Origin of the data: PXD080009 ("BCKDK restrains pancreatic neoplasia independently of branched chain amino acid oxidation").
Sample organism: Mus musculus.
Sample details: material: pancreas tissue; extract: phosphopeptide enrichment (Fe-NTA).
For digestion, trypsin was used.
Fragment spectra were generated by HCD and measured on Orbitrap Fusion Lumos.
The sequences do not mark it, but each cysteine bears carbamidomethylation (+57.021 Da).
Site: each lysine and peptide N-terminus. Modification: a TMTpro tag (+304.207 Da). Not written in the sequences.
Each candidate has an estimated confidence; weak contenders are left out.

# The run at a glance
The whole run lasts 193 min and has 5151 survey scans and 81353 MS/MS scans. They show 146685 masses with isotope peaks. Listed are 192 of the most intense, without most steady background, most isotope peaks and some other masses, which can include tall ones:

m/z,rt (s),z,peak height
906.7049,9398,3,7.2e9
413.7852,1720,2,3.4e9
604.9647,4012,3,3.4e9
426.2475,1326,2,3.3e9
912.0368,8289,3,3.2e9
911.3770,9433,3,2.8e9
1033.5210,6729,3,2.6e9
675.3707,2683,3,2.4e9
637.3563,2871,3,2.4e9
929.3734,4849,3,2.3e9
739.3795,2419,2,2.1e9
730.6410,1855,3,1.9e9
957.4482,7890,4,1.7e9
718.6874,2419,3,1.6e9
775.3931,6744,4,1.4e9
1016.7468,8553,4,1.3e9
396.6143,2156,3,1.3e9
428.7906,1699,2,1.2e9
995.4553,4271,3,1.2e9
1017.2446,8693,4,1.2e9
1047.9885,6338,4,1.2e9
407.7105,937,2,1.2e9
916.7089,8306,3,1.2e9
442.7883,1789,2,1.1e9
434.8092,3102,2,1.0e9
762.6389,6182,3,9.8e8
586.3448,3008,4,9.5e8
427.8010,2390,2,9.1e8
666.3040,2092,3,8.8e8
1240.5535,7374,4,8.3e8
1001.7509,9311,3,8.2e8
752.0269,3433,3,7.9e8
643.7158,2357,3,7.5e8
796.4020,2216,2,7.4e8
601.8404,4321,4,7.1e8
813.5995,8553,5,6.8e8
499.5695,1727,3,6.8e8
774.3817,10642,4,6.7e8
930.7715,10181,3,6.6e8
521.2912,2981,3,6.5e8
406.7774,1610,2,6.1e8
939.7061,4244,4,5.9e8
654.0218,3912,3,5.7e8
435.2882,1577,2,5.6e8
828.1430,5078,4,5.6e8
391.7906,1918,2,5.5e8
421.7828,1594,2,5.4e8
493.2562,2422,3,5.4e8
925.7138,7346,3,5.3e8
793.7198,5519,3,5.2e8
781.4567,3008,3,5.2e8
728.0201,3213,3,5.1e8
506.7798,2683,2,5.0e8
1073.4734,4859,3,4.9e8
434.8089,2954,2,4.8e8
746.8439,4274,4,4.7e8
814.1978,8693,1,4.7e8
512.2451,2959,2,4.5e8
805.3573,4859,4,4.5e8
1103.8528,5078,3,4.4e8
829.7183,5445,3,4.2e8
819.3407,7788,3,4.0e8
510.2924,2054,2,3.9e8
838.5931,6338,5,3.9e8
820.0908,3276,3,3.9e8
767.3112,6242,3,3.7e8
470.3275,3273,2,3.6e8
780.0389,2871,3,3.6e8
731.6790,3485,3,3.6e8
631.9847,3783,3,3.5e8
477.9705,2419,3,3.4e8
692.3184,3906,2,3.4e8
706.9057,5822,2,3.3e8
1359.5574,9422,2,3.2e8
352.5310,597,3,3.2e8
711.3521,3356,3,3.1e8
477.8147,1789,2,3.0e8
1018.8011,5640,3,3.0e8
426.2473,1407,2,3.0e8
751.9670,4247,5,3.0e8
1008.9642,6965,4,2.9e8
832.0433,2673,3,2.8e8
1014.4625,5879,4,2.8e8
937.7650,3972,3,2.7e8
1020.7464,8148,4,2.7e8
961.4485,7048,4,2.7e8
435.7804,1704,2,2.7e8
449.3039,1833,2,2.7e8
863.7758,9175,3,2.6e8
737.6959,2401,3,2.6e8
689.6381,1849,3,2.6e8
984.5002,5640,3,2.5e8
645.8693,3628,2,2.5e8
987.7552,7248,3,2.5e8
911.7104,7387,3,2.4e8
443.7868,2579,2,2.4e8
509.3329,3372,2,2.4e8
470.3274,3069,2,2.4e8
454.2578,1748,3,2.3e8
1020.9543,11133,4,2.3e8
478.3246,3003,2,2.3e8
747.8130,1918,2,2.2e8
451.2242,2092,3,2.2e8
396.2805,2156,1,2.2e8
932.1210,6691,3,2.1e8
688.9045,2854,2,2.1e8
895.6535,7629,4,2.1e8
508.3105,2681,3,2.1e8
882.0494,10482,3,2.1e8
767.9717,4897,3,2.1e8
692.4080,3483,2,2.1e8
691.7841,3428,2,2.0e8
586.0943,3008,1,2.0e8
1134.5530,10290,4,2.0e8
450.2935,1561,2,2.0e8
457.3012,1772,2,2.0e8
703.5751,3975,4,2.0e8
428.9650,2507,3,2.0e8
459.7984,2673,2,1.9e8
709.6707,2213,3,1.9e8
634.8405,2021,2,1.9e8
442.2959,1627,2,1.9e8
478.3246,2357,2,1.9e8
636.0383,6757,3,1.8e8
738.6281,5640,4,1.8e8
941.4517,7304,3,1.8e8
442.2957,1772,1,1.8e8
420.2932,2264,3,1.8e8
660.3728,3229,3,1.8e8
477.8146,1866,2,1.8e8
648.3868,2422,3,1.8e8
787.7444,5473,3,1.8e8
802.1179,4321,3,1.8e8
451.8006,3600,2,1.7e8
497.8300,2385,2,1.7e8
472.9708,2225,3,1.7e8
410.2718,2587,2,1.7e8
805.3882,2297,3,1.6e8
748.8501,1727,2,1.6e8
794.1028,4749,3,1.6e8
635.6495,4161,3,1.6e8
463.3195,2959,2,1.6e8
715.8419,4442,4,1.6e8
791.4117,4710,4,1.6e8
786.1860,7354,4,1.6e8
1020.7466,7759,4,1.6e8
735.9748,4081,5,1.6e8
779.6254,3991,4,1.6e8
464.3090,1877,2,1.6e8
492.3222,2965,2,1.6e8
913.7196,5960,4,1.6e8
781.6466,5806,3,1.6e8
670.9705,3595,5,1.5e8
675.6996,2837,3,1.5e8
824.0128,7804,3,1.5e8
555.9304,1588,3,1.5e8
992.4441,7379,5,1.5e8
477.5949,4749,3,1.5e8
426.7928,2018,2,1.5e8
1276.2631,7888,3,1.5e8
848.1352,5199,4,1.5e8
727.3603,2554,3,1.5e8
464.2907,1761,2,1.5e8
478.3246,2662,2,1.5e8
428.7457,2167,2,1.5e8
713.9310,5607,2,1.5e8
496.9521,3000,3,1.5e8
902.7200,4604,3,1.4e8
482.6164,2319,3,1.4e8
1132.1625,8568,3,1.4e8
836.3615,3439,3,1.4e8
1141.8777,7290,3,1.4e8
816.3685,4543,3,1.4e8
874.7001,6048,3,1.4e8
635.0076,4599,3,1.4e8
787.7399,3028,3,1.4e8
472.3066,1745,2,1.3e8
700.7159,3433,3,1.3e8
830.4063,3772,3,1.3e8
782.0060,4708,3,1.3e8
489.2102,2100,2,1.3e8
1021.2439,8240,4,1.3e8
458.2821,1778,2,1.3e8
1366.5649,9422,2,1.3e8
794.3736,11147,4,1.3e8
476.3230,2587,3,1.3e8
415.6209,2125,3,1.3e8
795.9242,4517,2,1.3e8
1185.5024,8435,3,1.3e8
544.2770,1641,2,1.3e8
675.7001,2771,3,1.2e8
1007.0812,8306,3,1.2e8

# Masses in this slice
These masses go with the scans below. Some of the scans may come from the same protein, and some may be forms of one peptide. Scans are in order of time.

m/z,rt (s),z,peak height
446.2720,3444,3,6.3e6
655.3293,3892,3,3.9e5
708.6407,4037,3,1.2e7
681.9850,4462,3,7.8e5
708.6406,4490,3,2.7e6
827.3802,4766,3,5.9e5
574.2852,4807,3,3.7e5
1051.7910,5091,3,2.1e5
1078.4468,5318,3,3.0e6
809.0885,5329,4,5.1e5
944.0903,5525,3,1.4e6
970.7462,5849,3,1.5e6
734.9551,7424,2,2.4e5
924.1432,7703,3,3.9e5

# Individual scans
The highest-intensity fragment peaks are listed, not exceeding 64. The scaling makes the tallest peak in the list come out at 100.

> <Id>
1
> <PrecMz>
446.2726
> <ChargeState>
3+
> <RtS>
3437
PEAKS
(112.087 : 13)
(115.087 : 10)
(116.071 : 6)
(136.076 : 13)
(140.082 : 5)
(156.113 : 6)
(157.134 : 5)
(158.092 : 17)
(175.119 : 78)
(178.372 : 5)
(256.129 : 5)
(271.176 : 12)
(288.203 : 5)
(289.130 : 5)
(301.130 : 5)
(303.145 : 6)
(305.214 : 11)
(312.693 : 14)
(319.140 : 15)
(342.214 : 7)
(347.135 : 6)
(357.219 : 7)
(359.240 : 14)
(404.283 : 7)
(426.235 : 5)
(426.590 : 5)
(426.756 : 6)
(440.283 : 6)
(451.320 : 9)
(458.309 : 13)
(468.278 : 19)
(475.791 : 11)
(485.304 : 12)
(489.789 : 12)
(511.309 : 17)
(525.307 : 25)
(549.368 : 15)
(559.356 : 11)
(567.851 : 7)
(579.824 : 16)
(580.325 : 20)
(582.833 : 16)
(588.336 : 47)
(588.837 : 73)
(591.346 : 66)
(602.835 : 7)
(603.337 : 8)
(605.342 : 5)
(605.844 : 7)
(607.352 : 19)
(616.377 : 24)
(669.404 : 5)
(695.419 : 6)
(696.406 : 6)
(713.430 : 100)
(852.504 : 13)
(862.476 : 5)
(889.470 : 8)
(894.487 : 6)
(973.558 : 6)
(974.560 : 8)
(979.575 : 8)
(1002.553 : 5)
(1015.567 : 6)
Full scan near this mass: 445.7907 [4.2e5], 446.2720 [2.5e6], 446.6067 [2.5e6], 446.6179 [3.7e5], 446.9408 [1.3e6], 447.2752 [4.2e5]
ID: YRPGTVALR (confidence 0.99)
Source protein: Histone H3.3 (H3-3a, P84244) (or a close relative)
Fragment matches:
imm(R-NH3): 112.087
imm(Y): 136.076
y1-NH3: 158.092
y1: 175.119
PGT internal: 256.129
y2-NH3: 271.176
y2: 288.203
tag ion: 305.214
b2^2: 312.693
y3-NH3: 342.214
y7^2: 357.219
y3: 359.240
PGTVA internal: 426.235
y8-NH3^2: 426.756
a1: 440.283
y4: 458.309
b1: 468.278
b6^2: 489.789
b7^2: 525.307
y5: 559.356
b2-NH3: 607.352
y6: 616.377
y7-H2O: 695.419
y7-NH3: 696.406
y7: 713.430
y8-NH3: 852.504
b5-NH3: 862.476

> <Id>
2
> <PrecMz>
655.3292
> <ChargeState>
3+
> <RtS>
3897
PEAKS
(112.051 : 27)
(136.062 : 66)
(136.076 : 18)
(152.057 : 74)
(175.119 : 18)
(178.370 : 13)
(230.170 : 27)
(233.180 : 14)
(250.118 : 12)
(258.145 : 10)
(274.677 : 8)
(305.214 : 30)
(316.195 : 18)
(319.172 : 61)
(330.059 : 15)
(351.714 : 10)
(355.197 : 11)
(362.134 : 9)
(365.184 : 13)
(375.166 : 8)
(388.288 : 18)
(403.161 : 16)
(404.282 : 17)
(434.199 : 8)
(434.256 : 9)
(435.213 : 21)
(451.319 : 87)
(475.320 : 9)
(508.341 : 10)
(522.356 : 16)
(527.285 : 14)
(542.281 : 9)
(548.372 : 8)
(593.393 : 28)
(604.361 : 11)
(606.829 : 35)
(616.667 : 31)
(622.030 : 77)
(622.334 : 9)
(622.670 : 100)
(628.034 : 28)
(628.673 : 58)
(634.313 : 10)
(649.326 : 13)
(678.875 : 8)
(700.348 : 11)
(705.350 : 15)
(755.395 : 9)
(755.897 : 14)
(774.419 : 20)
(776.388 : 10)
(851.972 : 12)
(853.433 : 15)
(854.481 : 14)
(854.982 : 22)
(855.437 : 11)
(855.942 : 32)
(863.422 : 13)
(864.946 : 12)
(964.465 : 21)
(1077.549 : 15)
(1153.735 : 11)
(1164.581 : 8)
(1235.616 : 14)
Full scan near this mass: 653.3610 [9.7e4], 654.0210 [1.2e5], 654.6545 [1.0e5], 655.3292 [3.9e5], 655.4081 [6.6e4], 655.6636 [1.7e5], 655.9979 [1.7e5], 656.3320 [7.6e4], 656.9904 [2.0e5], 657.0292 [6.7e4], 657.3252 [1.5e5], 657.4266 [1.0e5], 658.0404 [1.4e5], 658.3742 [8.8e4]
ID: SRT[Phospho]ASLTSAASIDGSR (confidence 0.80); alternatively S[Phospho]RTASLTSAASIDGSR (confidence 0.15)
Localization is not certain.
Source protein: Protein NDRG2 (Ndrg2, Q9QYG0)
Fragment matches for the leading candidate:
y1: 175.119
b2^2: 274.677
tag ion: 305.214
b3-H3PO4^2: 316.195
y3: 319.172
b4-H3PO4^2: 351.714
b3^2: 365.184
y4: 434.199
b5-H2O^2: 435.213
b7-H2O^2: 542.281
prec-H3PO4^3: 622.670
y6: 634.313
prec-H2O^3: 649.326
b11-H2O^2: 700.348
y7: 705.350
b13-H3PO4^2: 774.419
y8: 776.388
y9: 863.422
y10: 964.465
y11: 1077.549
y12: 1164.581
y13: 1235.616

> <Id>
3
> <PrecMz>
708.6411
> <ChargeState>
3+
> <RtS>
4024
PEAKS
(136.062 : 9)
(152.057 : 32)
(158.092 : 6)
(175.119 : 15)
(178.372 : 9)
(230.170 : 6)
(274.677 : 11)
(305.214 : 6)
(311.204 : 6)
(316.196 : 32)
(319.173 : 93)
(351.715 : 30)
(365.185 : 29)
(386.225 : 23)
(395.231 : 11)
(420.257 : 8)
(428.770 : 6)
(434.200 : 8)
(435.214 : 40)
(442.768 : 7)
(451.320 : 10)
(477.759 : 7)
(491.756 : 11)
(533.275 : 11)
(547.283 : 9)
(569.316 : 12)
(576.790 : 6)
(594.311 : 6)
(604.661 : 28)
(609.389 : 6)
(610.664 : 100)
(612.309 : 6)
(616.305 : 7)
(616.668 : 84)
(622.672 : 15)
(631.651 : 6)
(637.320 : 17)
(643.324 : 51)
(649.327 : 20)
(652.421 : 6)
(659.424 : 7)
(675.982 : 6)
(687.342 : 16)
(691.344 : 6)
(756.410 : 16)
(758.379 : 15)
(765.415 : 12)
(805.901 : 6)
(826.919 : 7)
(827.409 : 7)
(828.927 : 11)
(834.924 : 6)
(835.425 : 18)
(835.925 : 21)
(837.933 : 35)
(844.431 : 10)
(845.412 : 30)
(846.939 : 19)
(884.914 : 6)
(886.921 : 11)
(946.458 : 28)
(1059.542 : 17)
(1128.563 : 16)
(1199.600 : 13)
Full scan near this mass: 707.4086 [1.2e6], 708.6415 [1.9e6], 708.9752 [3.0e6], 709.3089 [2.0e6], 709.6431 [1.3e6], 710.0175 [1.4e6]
ID: SRT[Phospho]AS[Phospho]LTSAAS[Phospho]IDGSR (confidence 0.80); alternatively S[Phospho]RTAS[Phospho]LTSAAS[Phospho]IDGSR (confidence 0.15)
Localization is not certain.
Source protein: Protein NDRG2 (Ndrg2, Q9QYG0)
Fragment matches for the leading candidate:
y1-NH3: 158.092
y1: 175.119
b2^2: 274.677
tag ion: 305.214
b3-H3PO4^2: 316.196
y3: 319.173
b4-H3PO4^2: 351.715
b3^2: 365.185
y4: 434.200
b5-H3PO4^2: 435.214
b6-H3PO4^2: 491.756
y5: 547.283
y6-H3PO4: 616.305
prec-H3PO4^3: 675.982
y7-H3PO4: 687.342
y8-H3PO4: 758.379
y9-H3PO4: 845.412
y10-H3PO4: 946.458
y11-H3PO4: 1059.542

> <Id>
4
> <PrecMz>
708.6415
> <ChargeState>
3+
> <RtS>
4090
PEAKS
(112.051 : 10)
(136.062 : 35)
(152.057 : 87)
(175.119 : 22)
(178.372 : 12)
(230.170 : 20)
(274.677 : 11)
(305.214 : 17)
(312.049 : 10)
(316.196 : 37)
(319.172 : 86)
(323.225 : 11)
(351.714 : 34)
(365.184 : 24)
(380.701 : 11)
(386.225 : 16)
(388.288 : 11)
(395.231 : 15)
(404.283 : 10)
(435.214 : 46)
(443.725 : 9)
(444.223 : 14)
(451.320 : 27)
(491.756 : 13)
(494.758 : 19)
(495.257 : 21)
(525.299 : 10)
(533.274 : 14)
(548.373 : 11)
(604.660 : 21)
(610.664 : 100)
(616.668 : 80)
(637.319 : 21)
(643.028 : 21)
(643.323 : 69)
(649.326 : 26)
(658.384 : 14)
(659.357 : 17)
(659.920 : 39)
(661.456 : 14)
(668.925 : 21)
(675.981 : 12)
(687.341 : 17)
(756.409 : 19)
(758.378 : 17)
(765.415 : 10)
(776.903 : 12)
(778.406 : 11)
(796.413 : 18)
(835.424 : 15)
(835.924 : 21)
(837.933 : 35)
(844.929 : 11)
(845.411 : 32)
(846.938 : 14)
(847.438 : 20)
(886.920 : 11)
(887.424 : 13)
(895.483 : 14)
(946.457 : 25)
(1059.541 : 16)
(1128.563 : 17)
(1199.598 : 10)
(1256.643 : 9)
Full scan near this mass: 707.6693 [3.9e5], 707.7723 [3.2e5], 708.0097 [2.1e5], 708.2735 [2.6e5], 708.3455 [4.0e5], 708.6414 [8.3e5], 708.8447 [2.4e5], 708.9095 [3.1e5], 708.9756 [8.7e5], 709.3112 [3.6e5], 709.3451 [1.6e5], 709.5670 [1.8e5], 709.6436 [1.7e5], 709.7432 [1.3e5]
ID: SRT[Phospho]AS[Phospho]LTSAAS[Phospho]IDGSR (confidence 0.95)
Source protein: Protein NDRG2 (Ndrg2, Q9QYG0)
Fragment matches:
y1: 175.119
b2^2: 274.677
tag ion: 305.214
b3-H3PO4^2: 316.196
y3: 319.172
b4-H3PO4^2: 351.714
b3^2: 365.184
b5-H3PO4^2: 435.214
b6-H3PO4^2: 491.756
prec-H3PO4^3: 675.981
y7-H3PO4: 687.341
y8-H3PO4: 758.378
y9-H3PO4: 845.411
y10-H3PO4: 946.457
y11-H3PO4: 1059.541

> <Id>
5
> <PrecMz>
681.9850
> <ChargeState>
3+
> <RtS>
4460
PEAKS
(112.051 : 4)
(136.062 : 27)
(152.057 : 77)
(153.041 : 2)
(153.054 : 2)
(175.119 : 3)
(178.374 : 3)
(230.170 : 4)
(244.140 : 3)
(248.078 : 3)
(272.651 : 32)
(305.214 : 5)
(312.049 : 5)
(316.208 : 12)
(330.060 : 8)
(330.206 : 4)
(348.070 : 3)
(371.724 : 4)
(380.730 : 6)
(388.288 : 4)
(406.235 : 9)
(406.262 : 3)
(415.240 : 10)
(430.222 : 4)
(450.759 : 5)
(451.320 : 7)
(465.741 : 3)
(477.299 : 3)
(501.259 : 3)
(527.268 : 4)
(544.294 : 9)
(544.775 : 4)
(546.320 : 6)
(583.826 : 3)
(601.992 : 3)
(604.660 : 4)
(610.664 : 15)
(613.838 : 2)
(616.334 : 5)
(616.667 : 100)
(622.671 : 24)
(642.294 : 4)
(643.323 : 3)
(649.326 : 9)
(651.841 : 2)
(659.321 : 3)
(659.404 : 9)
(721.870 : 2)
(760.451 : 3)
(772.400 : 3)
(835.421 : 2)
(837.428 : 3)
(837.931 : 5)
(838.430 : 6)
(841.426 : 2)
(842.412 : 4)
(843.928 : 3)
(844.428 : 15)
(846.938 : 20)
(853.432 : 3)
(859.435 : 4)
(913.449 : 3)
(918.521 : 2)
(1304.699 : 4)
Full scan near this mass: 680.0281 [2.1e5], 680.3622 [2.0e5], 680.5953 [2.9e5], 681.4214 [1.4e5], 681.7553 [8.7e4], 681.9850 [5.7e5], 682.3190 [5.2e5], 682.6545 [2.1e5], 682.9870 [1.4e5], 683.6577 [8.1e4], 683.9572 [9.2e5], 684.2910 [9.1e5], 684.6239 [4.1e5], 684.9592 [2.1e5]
ID: TAS[Phospho]LTSAASIDGSRS[Phospho]R (confidence 0.65); alternatively TAS[Phospho]LTSAASIDGS[Phospho]RSR (confidence 0.35)
Localization is not certain.
Source protein: Protein NDRG2 (Ndrg2, Q9QYG0)
Fragment matches for the leading candidate:
y1: 175.119
y2-H3PO4: 244.140
y5-H3PO4^2: 272.651
tag ion: 305.214
b1: 406.262
y8-H3PO4^2: 430.222
y9-H3PO4^2: 465.741
b2: 477.299
y10-H3PO4^2: 501.259
y5-H3PO4: 544.294
y11-H3PO4^2: 544.775
b3-H3PO4: 546.320
prec-H3PO4^3: 649.326
y13-H3PO4^2: 651.841
y6-H3PO4: 659.321
b4-H3PO4: 659.404
b5-H3PO4: 760.451
y7-H3PO4: 772.400
y8-H3PO4: 859.435
b7-H3PO4: 918.521
b11-H3PO4: 1304.699

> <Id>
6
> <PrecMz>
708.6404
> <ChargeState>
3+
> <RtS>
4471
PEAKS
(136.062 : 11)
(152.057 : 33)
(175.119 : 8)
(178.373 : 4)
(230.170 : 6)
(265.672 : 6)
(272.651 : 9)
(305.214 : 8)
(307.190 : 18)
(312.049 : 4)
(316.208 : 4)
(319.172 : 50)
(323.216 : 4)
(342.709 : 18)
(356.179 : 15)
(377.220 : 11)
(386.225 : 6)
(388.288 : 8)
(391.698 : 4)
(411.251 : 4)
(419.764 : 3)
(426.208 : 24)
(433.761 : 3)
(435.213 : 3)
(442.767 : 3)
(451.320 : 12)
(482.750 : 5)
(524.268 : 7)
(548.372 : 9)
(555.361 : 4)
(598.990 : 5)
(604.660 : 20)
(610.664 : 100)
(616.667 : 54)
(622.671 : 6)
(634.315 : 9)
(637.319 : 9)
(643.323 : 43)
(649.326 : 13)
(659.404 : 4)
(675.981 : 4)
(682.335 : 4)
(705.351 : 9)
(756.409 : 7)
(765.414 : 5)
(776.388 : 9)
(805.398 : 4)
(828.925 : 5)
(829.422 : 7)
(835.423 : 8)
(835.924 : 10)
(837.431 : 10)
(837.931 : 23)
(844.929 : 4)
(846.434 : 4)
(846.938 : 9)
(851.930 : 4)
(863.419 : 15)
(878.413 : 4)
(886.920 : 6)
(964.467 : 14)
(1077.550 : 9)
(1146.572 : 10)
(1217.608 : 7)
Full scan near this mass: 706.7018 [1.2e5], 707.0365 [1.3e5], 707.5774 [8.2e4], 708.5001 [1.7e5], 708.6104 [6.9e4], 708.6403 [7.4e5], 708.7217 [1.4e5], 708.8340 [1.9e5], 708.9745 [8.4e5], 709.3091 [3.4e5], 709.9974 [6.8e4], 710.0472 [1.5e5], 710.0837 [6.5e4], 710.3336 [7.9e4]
ID: S[Phospho]RT[Phospho]AS[Phospho]LTSAASIDGSR (confidence 0.95)
Source protein: Protein NDRG2 (Ndrg2, Q9QYG0)
Fragment matches:
y1: 175.119
b2-H3PO4^2: 265.672
tag ion: 305.214
y3: 319.172
b3-H3PO4^2: 356.179
b4-H3PO4^2: 391.698
y6: 634.315
prec-H3PO4^3: 675.981
y7: 705.351
y8: 776.388
y9: 863.419
y10: 964.467
y11: 1077.550
y12-H3PO4: 1146.572
y13-H3PO4: 1217.608

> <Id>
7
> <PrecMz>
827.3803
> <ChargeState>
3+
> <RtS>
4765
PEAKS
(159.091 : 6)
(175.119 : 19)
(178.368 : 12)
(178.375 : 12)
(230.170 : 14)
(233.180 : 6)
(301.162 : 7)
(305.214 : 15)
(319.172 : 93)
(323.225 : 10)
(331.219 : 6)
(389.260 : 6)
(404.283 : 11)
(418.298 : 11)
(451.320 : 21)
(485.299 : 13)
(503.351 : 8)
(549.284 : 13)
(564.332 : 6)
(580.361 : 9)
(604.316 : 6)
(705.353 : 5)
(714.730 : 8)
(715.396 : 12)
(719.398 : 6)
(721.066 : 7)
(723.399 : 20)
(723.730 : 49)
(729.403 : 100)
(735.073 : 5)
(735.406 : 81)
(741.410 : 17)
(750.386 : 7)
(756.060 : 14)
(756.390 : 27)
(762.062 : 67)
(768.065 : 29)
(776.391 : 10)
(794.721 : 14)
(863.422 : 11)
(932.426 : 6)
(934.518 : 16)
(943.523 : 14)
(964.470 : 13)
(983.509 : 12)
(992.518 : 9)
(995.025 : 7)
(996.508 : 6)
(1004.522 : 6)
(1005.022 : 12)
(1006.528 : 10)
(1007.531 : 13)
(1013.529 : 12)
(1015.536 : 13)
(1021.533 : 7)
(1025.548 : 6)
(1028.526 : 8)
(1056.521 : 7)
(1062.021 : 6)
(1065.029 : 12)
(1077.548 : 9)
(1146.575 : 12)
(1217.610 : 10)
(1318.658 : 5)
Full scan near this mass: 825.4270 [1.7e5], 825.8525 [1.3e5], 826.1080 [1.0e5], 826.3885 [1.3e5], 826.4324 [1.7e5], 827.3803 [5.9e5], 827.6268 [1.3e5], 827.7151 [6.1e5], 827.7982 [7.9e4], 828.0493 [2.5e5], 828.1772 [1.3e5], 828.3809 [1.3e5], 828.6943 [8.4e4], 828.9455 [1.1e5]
Compared with scan 6, the neutral mass is about 356.22 Da heavier. Shared peaks include scan 6's y1, y3, y7, y8, y9, y10 and y11.
ID: LS[Phospho]RS[Phospho]RTAS[Phospho]LTSAASIDGSR (confidence 0.65); alternatively LSRS[Phospho]RT[Phospho]AS[Phospho]LTSAASIDGSR (confidence 0.20); alternatively LS[Phospho]RSRT[Phospho]AS[Phospho]LTSAASIDGSR (confidence 0.05)
Localization is not certain.
Source protein: Protein NDRG2 (Ndrg2, Q9QYG0)
Fragment matches for the leading candidate:
y1: 175.119
y3-H2O: 301.162
tag ion: 305.214
y3: 319.172
b1: 418.298
y7: 705.353
y8: 776.391
prec-H3PO4^3: 794.721
y9: 863.422
y10: 964.470
y11: 1077.548
y12-H3PO4: 1146.575
y13-H3PO4: 1217.610
y14-H3PO4: 1318.658

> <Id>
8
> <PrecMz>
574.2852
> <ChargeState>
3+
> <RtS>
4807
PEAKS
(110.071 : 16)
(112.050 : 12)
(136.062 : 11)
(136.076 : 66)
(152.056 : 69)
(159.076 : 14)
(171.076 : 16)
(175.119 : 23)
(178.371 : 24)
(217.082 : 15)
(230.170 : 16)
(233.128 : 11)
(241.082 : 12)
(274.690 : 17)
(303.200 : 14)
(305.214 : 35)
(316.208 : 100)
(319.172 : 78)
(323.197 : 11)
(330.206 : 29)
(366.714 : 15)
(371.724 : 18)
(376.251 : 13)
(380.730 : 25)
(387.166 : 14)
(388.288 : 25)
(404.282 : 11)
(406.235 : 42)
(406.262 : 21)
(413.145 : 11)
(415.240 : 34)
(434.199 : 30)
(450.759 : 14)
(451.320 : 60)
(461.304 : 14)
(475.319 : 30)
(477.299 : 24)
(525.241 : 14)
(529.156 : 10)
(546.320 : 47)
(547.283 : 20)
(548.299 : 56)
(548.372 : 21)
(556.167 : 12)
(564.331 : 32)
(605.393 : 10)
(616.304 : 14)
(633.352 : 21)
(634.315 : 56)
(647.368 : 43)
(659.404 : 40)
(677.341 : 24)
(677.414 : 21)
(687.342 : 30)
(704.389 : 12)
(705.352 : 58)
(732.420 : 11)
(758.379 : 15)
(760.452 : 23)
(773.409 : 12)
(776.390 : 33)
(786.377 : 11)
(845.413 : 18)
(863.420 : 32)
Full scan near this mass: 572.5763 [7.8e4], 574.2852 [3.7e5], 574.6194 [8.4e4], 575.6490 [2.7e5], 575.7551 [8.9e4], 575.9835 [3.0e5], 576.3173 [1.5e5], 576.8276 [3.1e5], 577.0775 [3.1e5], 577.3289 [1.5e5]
Relative to scan 6, this peptide measures about 403.07 Da lighter. Recurring here: that scan's y1, y3, y6, y7, y8 and y9.
ID: TASLT[Phospho]SAASIDGSR (confidence 0.75); alternatively TASLTS[Phospho]AASIDGSR (confidence 0.10); alternatively TAS[Phospho]LTSAASIDGSR (confidence 0.10)
Localization is not certain.
Source protein: Protein NDRG2 (Ndrg2, Q9QYG0)
Fragment matches for the leading candidate:
y1: 175.119
tag ion: 305.214
y3: 319.172
b1: 406.262
y4: 434.199
b2: 477.299
b3-H2O: 546.320
y5: 547.283
b3: 564.331
y6-H2O: 616.304
y6: 634.315
b4-H2O: 659.404
b4: 677.414
y7-H2O: 687.342
y7: 705.352
y8-H2O: 758.379
b5-H3PO4: 760.452
y8: 776.390
y9-H2O: 845.413
y9: 863.420

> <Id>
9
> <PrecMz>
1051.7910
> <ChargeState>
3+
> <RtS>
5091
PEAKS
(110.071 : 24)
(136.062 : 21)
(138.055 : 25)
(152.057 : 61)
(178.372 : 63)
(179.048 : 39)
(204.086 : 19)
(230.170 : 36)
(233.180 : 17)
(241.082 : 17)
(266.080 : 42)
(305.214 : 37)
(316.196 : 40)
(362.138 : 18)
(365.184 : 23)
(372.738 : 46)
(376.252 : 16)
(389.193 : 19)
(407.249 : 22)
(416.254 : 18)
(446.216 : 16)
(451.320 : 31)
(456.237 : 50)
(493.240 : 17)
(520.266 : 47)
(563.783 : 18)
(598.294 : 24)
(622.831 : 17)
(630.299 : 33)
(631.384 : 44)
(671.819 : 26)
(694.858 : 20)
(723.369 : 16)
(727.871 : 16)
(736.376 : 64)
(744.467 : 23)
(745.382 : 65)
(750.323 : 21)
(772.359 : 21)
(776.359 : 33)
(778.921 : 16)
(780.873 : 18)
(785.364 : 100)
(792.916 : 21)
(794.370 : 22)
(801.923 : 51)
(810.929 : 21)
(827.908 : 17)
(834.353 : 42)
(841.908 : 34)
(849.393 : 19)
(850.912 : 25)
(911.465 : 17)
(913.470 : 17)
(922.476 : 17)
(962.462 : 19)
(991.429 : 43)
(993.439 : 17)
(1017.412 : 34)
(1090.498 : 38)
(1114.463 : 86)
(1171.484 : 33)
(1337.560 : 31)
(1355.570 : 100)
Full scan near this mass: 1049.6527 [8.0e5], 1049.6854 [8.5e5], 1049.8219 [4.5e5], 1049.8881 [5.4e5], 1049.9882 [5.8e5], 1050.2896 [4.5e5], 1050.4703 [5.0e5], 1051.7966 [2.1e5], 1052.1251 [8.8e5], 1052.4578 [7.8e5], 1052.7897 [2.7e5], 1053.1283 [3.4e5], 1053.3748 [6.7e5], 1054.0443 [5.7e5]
ID: S[Phospho]RTLS[Phospho]QSSESGTLPSGPPGHTMEVSC (confidence 0.60); alternatively SRT[Phospho]LS[Phospho]QSSESGTLPSGPPGHTMEVSC (confidence 0.40)
Localization is not certain.
Source protein: Protein NDRG2 (Ndrg2, Q9QYG0)
Fragment matches for the leading candidate:
imm(H): 110.071
y1: 179.048
y2: 266.080
tag ion: 305.214
b3-H3PO4^2: 316.196
TME internal: 362.138
b3^2: 365.184
b4-H3PO4^2: 372.738
PPGH internal: 389.193
b5-H3PO4^2: 456.237
PSGPPG internal: 493.240
b6-H3PO4^2: 520.266
b7-H3PO4^2: 563.783
b3-H3PO4: 631.384
b9-H3PO4^2: 671.819
b4-H3PO4: 744.467
b12-H3PO4^2: 794.370
b12-H2O^2: 834.353
b13-H3PO4^2: 850.912
b5-H3PO4: 911.465
b5-H2O: 991.429
y9: 1017.412
y10: 1114.463
y11: 1171.484
y13-H2O: 1337.560
y13: 1355.570

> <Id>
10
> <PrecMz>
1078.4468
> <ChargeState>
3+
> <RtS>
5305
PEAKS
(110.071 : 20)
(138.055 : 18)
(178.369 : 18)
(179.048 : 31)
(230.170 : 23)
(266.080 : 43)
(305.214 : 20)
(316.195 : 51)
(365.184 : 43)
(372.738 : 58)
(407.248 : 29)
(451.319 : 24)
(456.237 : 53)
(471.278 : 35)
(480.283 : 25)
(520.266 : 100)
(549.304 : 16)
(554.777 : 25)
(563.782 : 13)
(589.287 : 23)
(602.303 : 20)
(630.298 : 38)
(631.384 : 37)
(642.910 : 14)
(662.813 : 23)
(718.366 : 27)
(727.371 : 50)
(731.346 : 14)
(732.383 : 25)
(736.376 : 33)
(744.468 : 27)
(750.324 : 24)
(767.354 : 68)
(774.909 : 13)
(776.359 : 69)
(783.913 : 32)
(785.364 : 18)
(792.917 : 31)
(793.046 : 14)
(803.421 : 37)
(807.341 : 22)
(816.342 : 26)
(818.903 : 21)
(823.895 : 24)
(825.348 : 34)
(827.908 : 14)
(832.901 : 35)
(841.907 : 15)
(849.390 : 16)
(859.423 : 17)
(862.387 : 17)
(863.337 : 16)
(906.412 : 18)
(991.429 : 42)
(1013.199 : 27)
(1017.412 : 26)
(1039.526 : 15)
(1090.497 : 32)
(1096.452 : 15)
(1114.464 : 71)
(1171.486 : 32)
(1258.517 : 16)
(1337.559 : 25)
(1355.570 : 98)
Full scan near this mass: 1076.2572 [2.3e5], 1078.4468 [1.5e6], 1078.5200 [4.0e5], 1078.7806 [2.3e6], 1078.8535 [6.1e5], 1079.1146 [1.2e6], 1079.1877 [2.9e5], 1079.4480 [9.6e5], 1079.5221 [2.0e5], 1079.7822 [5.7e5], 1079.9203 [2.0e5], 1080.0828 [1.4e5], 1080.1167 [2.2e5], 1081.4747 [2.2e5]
ID: S[Phospho]RTLS[Phospho]QSSES[Phospho]GTLPSGPPGHTMEVSC (confidence 0.25); alternatively S[Phospho]RTLS[Phospho]QSS[Phospho]ESGTLPSGPPGHTMEVSC (confidence 0.20); alternatively S[Phospho]RTLS[Phospho]QSSESGT[Phospho]LPSGPPGHTMEVSC (confidence 0.15); alternatively SRT[Phospho]LS[Phospho]QSSES[Phospho]GTLPSGPPGHTMEVSC (confidence 0.15)
Localization is not certain.
Source protein: Protein NDRG2 (Ndrg2, Q9QYG0), if the peptide is right
Fragment matches for the leading candidate:
imm(H): 110.071
y1: 179.048
y2: 266.080
tag ion: 305.214
b3-H3PO4^2: 316.195
b3^2: 365.184
b4-H3PO4^2: 372.738
b5-H3PO4^2: 456.237
b6-H3PO4^2: 520.266
b7-H3PO4^2: 563.782
b3-H3PO4: 631.384
b4-H3PO4: 744.468
y7: 863.337
b5-H2O: 991.429
y9: 1017.412
b6-H3PO4: 1039.526
y10-H2O: 1096.452
y10: 1114.464
y11: 1171.486
y12: 1258.517
y13-H2O: 1337.559
y13: 1355.570

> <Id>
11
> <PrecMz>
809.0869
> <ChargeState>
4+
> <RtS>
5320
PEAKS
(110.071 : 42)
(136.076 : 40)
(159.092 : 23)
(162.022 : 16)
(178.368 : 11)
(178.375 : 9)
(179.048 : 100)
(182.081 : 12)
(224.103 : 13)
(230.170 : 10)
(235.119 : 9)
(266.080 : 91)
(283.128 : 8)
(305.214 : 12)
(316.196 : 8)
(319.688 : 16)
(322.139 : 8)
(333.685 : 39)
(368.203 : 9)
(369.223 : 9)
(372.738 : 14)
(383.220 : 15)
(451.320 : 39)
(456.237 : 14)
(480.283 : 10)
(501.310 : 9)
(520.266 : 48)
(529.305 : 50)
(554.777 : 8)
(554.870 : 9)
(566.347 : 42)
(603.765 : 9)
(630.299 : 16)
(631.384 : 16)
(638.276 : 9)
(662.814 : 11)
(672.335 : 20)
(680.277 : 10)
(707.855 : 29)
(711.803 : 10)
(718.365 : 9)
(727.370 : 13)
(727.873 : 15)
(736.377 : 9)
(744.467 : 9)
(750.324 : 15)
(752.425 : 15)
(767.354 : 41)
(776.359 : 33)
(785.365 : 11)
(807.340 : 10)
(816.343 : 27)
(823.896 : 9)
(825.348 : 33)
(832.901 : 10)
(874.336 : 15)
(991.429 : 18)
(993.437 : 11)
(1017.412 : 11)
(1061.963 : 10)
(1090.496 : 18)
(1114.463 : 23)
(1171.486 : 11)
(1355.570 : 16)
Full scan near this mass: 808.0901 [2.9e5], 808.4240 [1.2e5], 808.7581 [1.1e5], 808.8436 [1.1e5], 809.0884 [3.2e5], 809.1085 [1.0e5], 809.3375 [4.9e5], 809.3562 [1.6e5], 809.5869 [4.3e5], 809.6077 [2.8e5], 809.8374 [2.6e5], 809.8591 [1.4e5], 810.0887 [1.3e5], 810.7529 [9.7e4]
ID: S[Phospho]RTLS[Phospho]QS[Phospho]SESGTLPSGPPGHTMEVSC (confidence 0.55); alternatively SRT[Phospho]LS[Phospho]QS[Phospho]SESGTLPSGPPGHTMEVSC (confidence 0.25); alternatively S[Phospho]RTLS[Phospho]QSS[Phospho]ESGTLPSGPPGHTMEVSC (confidence 0.10)
Localization is not certain.
Source protein: Protein NDRG2 (Ndrg2, Q9QYG0)
Fragment matches for the leading candidate:
imm(H): 110.071
y1: 179.048
y2: 266.080
tag ion: 305.214
b3-H3PO4^2: 316.196
b4-H3PO4^2: 372.738
b5-H3PO4^2: 456.237
b6-H3PO4^2: 520.266
b7-H3PO4^2: 603.765
b3-H3PO4: 631.384
b9-H3PO4^2: 711.803
b4-H3PO4: 744.467
b12-H2O^2: 874.336
b5-H2O: 991.429
y9: 1017.412
y10: 1114.463
y11: 1171.486
y13: 1355.570

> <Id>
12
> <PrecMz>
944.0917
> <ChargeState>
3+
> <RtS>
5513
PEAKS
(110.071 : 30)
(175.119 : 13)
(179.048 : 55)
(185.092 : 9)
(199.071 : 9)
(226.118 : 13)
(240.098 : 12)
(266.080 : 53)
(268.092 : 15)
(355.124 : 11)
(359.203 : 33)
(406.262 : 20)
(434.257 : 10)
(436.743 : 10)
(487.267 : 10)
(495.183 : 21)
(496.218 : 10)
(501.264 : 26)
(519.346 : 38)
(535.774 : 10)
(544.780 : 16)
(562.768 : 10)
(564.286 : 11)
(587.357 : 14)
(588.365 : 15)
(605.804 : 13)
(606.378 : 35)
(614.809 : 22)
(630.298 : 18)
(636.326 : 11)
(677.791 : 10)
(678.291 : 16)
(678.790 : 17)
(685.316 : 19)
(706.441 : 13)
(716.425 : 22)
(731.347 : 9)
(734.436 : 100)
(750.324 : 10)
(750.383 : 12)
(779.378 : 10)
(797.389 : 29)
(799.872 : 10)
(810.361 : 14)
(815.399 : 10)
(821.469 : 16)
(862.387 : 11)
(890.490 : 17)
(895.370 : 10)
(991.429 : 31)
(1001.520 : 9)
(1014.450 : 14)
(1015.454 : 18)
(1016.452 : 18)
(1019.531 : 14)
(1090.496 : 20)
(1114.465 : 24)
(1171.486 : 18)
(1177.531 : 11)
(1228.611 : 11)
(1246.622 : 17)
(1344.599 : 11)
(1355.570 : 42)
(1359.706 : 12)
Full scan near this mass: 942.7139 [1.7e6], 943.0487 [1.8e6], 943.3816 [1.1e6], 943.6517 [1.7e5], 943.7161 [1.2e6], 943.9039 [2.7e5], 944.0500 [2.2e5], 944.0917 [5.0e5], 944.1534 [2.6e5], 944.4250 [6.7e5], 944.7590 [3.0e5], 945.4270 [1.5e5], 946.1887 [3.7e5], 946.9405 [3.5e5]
ID: TLSQSS[Phospho]ESGTLPSGPPGHTMEVSC (confidence 0.80); alternatively TLSQSSES[Phospho]GTLPSGPPGHTMEVSC (confidence 0.15)
Localization is not certain.
Source protein: Protein NDRG2 (Ndrg2, Q9QYG0)
Fragment matches for the leading candidate:
imm(H): 110.071
y1: 179.048
PS internal: 185.092
y2: 266.080
b1: 406.262
b2: 519.346
b3-H2O: 588.365
b3: 606.378
y13^2: 678.291
y13^2 iso1: 678.790
a4: 706.441
b4-H2O: 716.425
b4: 734.436
b5: 821.469
b6-H3PO4: 890.490
b7-H3PO4: 1019.531
y10: 1114.465
y11: 1171.486
b10-H2O: 1344.599
y13: 1355.570

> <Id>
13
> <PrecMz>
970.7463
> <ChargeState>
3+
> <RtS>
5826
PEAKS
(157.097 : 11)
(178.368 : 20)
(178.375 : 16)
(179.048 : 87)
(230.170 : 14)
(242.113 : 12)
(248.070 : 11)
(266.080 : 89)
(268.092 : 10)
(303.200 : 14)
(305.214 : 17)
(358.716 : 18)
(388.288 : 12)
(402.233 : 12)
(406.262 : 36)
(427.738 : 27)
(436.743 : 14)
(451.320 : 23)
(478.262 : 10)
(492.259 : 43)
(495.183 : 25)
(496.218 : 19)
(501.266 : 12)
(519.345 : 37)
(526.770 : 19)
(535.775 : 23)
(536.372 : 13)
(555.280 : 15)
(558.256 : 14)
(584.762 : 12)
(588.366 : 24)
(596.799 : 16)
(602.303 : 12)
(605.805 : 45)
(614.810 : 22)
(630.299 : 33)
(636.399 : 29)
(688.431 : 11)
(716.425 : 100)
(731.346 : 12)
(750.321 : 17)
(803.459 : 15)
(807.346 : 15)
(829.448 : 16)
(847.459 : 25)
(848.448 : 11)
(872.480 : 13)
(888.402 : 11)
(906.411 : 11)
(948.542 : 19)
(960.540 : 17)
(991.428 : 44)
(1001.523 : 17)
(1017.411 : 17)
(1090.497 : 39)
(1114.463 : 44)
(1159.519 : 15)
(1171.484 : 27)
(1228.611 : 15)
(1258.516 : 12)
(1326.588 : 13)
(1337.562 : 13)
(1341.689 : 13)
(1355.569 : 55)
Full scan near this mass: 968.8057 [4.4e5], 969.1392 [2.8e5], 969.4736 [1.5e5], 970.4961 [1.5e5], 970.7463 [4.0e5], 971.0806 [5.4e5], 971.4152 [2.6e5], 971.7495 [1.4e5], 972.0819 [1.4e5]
ID: TLS[Phospho]QSS[Phospho]ESGTLPSGPPGHTMEVSC (confidence 0.50); alternatively TLS[Phospho]QSSES[Phospho]GTLPSGPPGHTMEVSC (confidence 0.25); alternatively TLS[Phospho]QSSESGT[Phospho]LPSGPPGHTMEVSC (confidence 0.15)
Localization is not certain.
Source protein: Protein NDRG2 (Ndrg2, Q9QYG0)
Fragment matches for the leading candidate:
y1: 179.048
PSG internal: 242.113
y2-H2O: 248.070
y2: 266.080
tag ion: 305.214
b1: 406.262
b2: 519.345
b3-H3PO4: 588.366
b4-H3PO4: 716.425
b5-H3PO4: 803.459
y9: 1017.411
y10: 1114.463
y11: 1171.484
y12: 1258.516
y13-H2O: 1337.562
y13: 1355.569

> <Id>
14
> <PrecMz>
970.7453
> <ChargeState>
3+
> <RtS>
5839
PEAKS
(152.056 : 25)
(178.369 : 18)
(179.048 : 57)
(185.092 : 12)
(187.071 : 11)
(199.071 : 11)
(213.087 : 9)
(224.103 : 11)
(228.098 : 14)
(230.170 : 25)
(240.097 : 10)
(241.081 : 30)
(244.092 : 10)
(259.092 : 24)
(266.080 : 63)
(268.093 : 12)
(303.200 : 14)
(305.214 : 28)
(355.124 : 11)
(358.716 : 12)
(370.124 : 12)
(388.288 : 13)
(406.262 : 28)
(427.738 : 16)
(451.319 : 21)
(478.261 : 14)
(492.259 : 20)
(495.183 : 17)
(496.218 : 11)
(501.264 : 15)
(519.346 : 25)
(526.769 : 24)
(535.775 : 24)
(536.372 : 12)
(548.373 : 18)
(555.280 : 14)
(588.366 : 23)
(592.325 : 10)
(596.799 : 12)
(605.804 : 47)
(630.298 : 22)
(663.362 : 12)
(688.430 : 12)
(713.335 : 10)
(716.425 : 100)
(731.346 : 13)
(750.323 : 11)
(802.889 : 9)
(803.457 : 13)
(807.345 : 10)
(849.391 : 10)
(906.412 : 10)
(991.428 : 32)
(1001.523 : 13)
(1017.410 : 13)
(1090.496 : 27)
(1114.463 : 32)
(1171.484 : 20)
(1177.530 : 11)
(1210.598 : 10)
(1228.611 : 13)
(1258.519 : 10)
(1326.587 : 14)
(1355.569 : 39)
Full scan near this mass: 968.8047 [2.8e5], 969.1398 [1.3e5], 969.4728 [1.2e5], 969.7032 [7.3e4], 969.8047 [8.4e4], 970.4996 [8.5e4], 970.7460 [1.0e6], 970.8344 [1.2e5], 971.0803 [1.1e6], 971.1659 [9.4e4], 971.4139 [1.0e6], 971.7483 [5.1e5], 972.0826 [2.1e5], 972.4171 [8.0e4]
ID: TLS[Phospho]QSS[Phospho]ESGTLPSGPPGHTMEVSC (confidence 0.45); alternatively TLS[Phospho]QSSES[Phospho]GTLPSGPPGHTMEVSC (confidence 0.30); alternatively TLS[Phospho]QSSESGT[Phospho]LPSGPPGHTMEVSC (confidence 0.10)
Localization is not certain.
Source protein: Protein NDRG2 (Ndrg2, Q9QYG0)
Fragment matches for the leading candidate:
y1: 179.048
y2: 266.080
tag ion: 305.214
b1: 406.262
b2: 519.346
b3-H3PO4: 588.366
b4-H3PO4: 716.425
b5-H3PO4: 803.457
y9: 1017.410
y10: 1114.463
y11: 1171.484
y12: 1258.519
y13: 1355.569

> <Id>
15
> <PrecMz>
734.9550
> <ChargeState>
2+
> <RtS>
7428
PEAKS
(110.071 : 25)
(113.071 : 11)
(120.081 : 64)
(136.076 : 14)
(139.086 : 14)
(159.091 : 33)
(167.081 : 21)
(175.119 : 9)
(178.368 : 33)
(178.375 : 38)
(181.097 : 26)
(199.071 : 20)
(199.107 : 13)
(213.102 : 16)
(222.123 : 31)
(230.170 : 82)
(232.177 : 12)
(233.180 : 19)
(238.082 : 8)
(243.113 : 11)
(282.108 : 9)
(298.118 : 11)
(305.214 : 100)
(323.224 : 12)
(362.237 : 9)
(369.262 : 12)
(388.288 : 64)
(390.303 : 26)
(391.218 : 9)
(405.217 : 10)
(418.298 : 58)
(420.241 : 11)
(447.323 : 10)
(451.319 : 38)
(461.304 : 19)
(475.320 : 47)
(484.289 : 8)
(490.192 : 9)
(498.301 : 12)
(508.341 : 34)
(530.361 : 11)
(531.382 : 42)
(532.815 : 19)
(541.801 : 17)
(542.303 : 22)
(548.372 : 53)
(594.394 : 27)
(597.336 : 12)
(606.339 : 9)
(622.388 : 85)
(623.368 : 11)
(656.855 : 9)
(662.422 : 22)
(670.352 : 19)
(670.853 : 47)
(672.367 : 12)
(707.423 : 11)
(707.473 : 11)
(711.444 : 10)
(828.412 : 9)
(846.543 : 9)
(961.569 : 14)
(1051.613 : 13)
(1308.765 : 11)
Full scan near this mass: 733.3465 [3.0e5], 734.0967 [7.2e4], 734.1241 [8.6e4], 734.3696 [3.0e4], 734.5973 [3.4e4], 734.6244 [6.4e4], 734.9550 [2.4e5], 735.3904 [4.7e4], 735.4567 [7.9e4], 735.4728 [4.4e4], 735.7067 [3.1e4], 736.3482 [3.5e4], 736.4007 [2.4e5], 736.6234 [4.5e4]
ID: not identified

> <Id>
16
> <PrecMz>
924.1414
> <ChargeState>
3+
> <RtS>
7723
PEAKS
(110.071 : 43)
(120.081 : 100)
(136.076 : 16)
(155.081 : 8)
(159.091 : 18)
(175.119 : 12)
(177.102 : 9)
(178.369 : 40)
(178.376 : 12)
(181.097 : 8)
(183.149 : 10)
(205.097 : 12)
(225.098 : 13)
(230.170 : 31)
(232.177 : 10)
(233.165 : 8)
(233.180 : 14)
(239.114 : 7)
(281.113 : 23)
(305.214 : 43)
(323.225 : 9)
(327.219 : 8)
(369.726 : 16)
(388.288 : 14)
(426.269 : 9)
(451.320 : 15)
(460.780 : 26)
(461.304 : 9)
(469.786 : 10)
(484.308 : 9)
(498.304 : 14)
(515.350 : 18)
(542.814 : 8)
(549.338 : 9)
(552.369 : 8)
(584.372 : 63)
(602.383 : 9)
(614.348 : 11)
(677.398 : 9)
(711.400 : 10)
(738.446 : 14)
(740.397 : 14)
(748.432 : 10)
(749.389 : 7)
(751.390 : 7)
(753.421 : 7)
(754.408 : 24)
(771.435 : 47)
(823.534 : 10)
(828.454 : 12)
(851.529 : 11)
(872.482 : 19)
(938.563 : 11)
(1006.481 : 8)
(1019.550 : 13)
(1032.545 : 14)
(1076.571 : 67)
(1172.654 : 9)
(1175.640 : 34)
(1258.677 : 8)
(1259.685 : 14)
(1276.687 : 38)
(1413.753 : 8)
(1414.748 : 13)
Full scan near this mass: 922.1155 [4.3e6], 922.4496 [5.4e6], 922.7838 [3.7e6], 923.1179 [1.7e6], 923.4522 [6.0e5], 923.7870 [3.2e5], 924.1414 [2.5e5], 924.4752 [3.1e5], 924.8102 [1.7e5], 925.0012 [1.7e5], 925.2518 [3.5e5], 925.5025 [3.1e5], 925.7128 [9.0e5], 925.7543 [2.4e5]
ID: PIS[Phospho]PGLSYASHTVGFTPPTSLTR (confidence 0.99)
Source protein: Coiled-coil domain-containing protein 6 (Ccdc6, D3YZP9)
Fragment matches:
imm(H): 110.071
imm(F): 120.081
imm(Y): 136.076
PG internal: 155.081
y1: 175.119
GF-CO internal: 177.102
GF internal: 205.097
SH internal: 225.098
HT internal: 239.114
tag ion: 305.214
b2: 515.350
b3-H3PO4: 584.372
b5-H3PO4: 738.446
y7-H2O: 753.421
y7-NH3: 754.408
y7: 771.435
b6-H3PO4: 851.529
y8: 872.482
b7-H3PO4: 938.563
y9: 1019.550
y10: 1076.571
b9-H3PO4: 1172.654
y11: 1175.640
y12-H2O: 1258.677
b10-H3PO4: 1259.685
y12: 1276.687
y13: 1413.753
y13 iso1: 1414.748

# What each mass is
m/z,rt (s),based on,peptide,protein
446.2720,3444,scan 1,YRPGTVALR,H3-3a (or a close relative)
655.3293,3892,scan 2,SRT[Phospho]ASLTSAASIDGSR (site uncertain),Ndrg2
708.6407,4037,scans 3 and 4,SRT[Phospho]AS[Phospho]LTSAAS[Phospho]IDGSR,Ndrg2
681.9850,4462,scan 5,TAS[Phospho]LTSAASIDGSRS[Phospho]R (site uncertain),Ndrg2
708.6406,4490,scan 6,S[Phospho]RT[Phospho]AS[Phospho]LTSAASIDGSR,Ndrg2
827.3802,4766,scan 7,LS[Phospho]RS[Phospho]RTAS[Phospho]LTSAASIDGSR (site uncertain),Ndrg2
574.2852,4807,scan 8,TASLT[Phospho]SAASIDGSR (site uncertain),Ndrg2
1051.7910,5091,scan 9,S[Phospho]RTLS[Phospho]QSSESGTLPSGPPGHTMEVSC (site uncertain),Ndrg2
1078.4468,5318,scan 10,S[Phospho]RTLS[Phospho]QSSES[Phospho]GTLPSGPPGHTMEVSC (only a guess),"Ndrg2, if the peptide is right"
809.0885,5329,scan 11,S[Phospho]RTLS[Phospho]QS[Phospho]SESGTLPSGPPGHTMEVSC (site uncertain),Ndrg2
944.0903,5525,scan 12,TLSQSS[Phospho]ESGTLPSGPPGHTMEVSC (site uncertain),Ndrg2
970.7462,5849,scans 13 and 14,TLS[Phospho]QSS[Phospho]ESGTLPSGPPGHTMEVSC (site uncertain),Ndrg2
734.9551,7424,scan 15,not assigned,-
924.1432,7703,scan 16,PIS[Phospho]PGLSYASHTVGFTPPTSLTR,Ccdc6

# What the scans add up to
- Scans 2, 3, 4, 5, 6, 7, 8, 9, 11, 12, 13 and 14: 6 peptides of Protein NDRG2 (Ndrg2, Q9QYG0). These scans cover residues 325-371 of its 371 residues. Scan 10 may belong here too.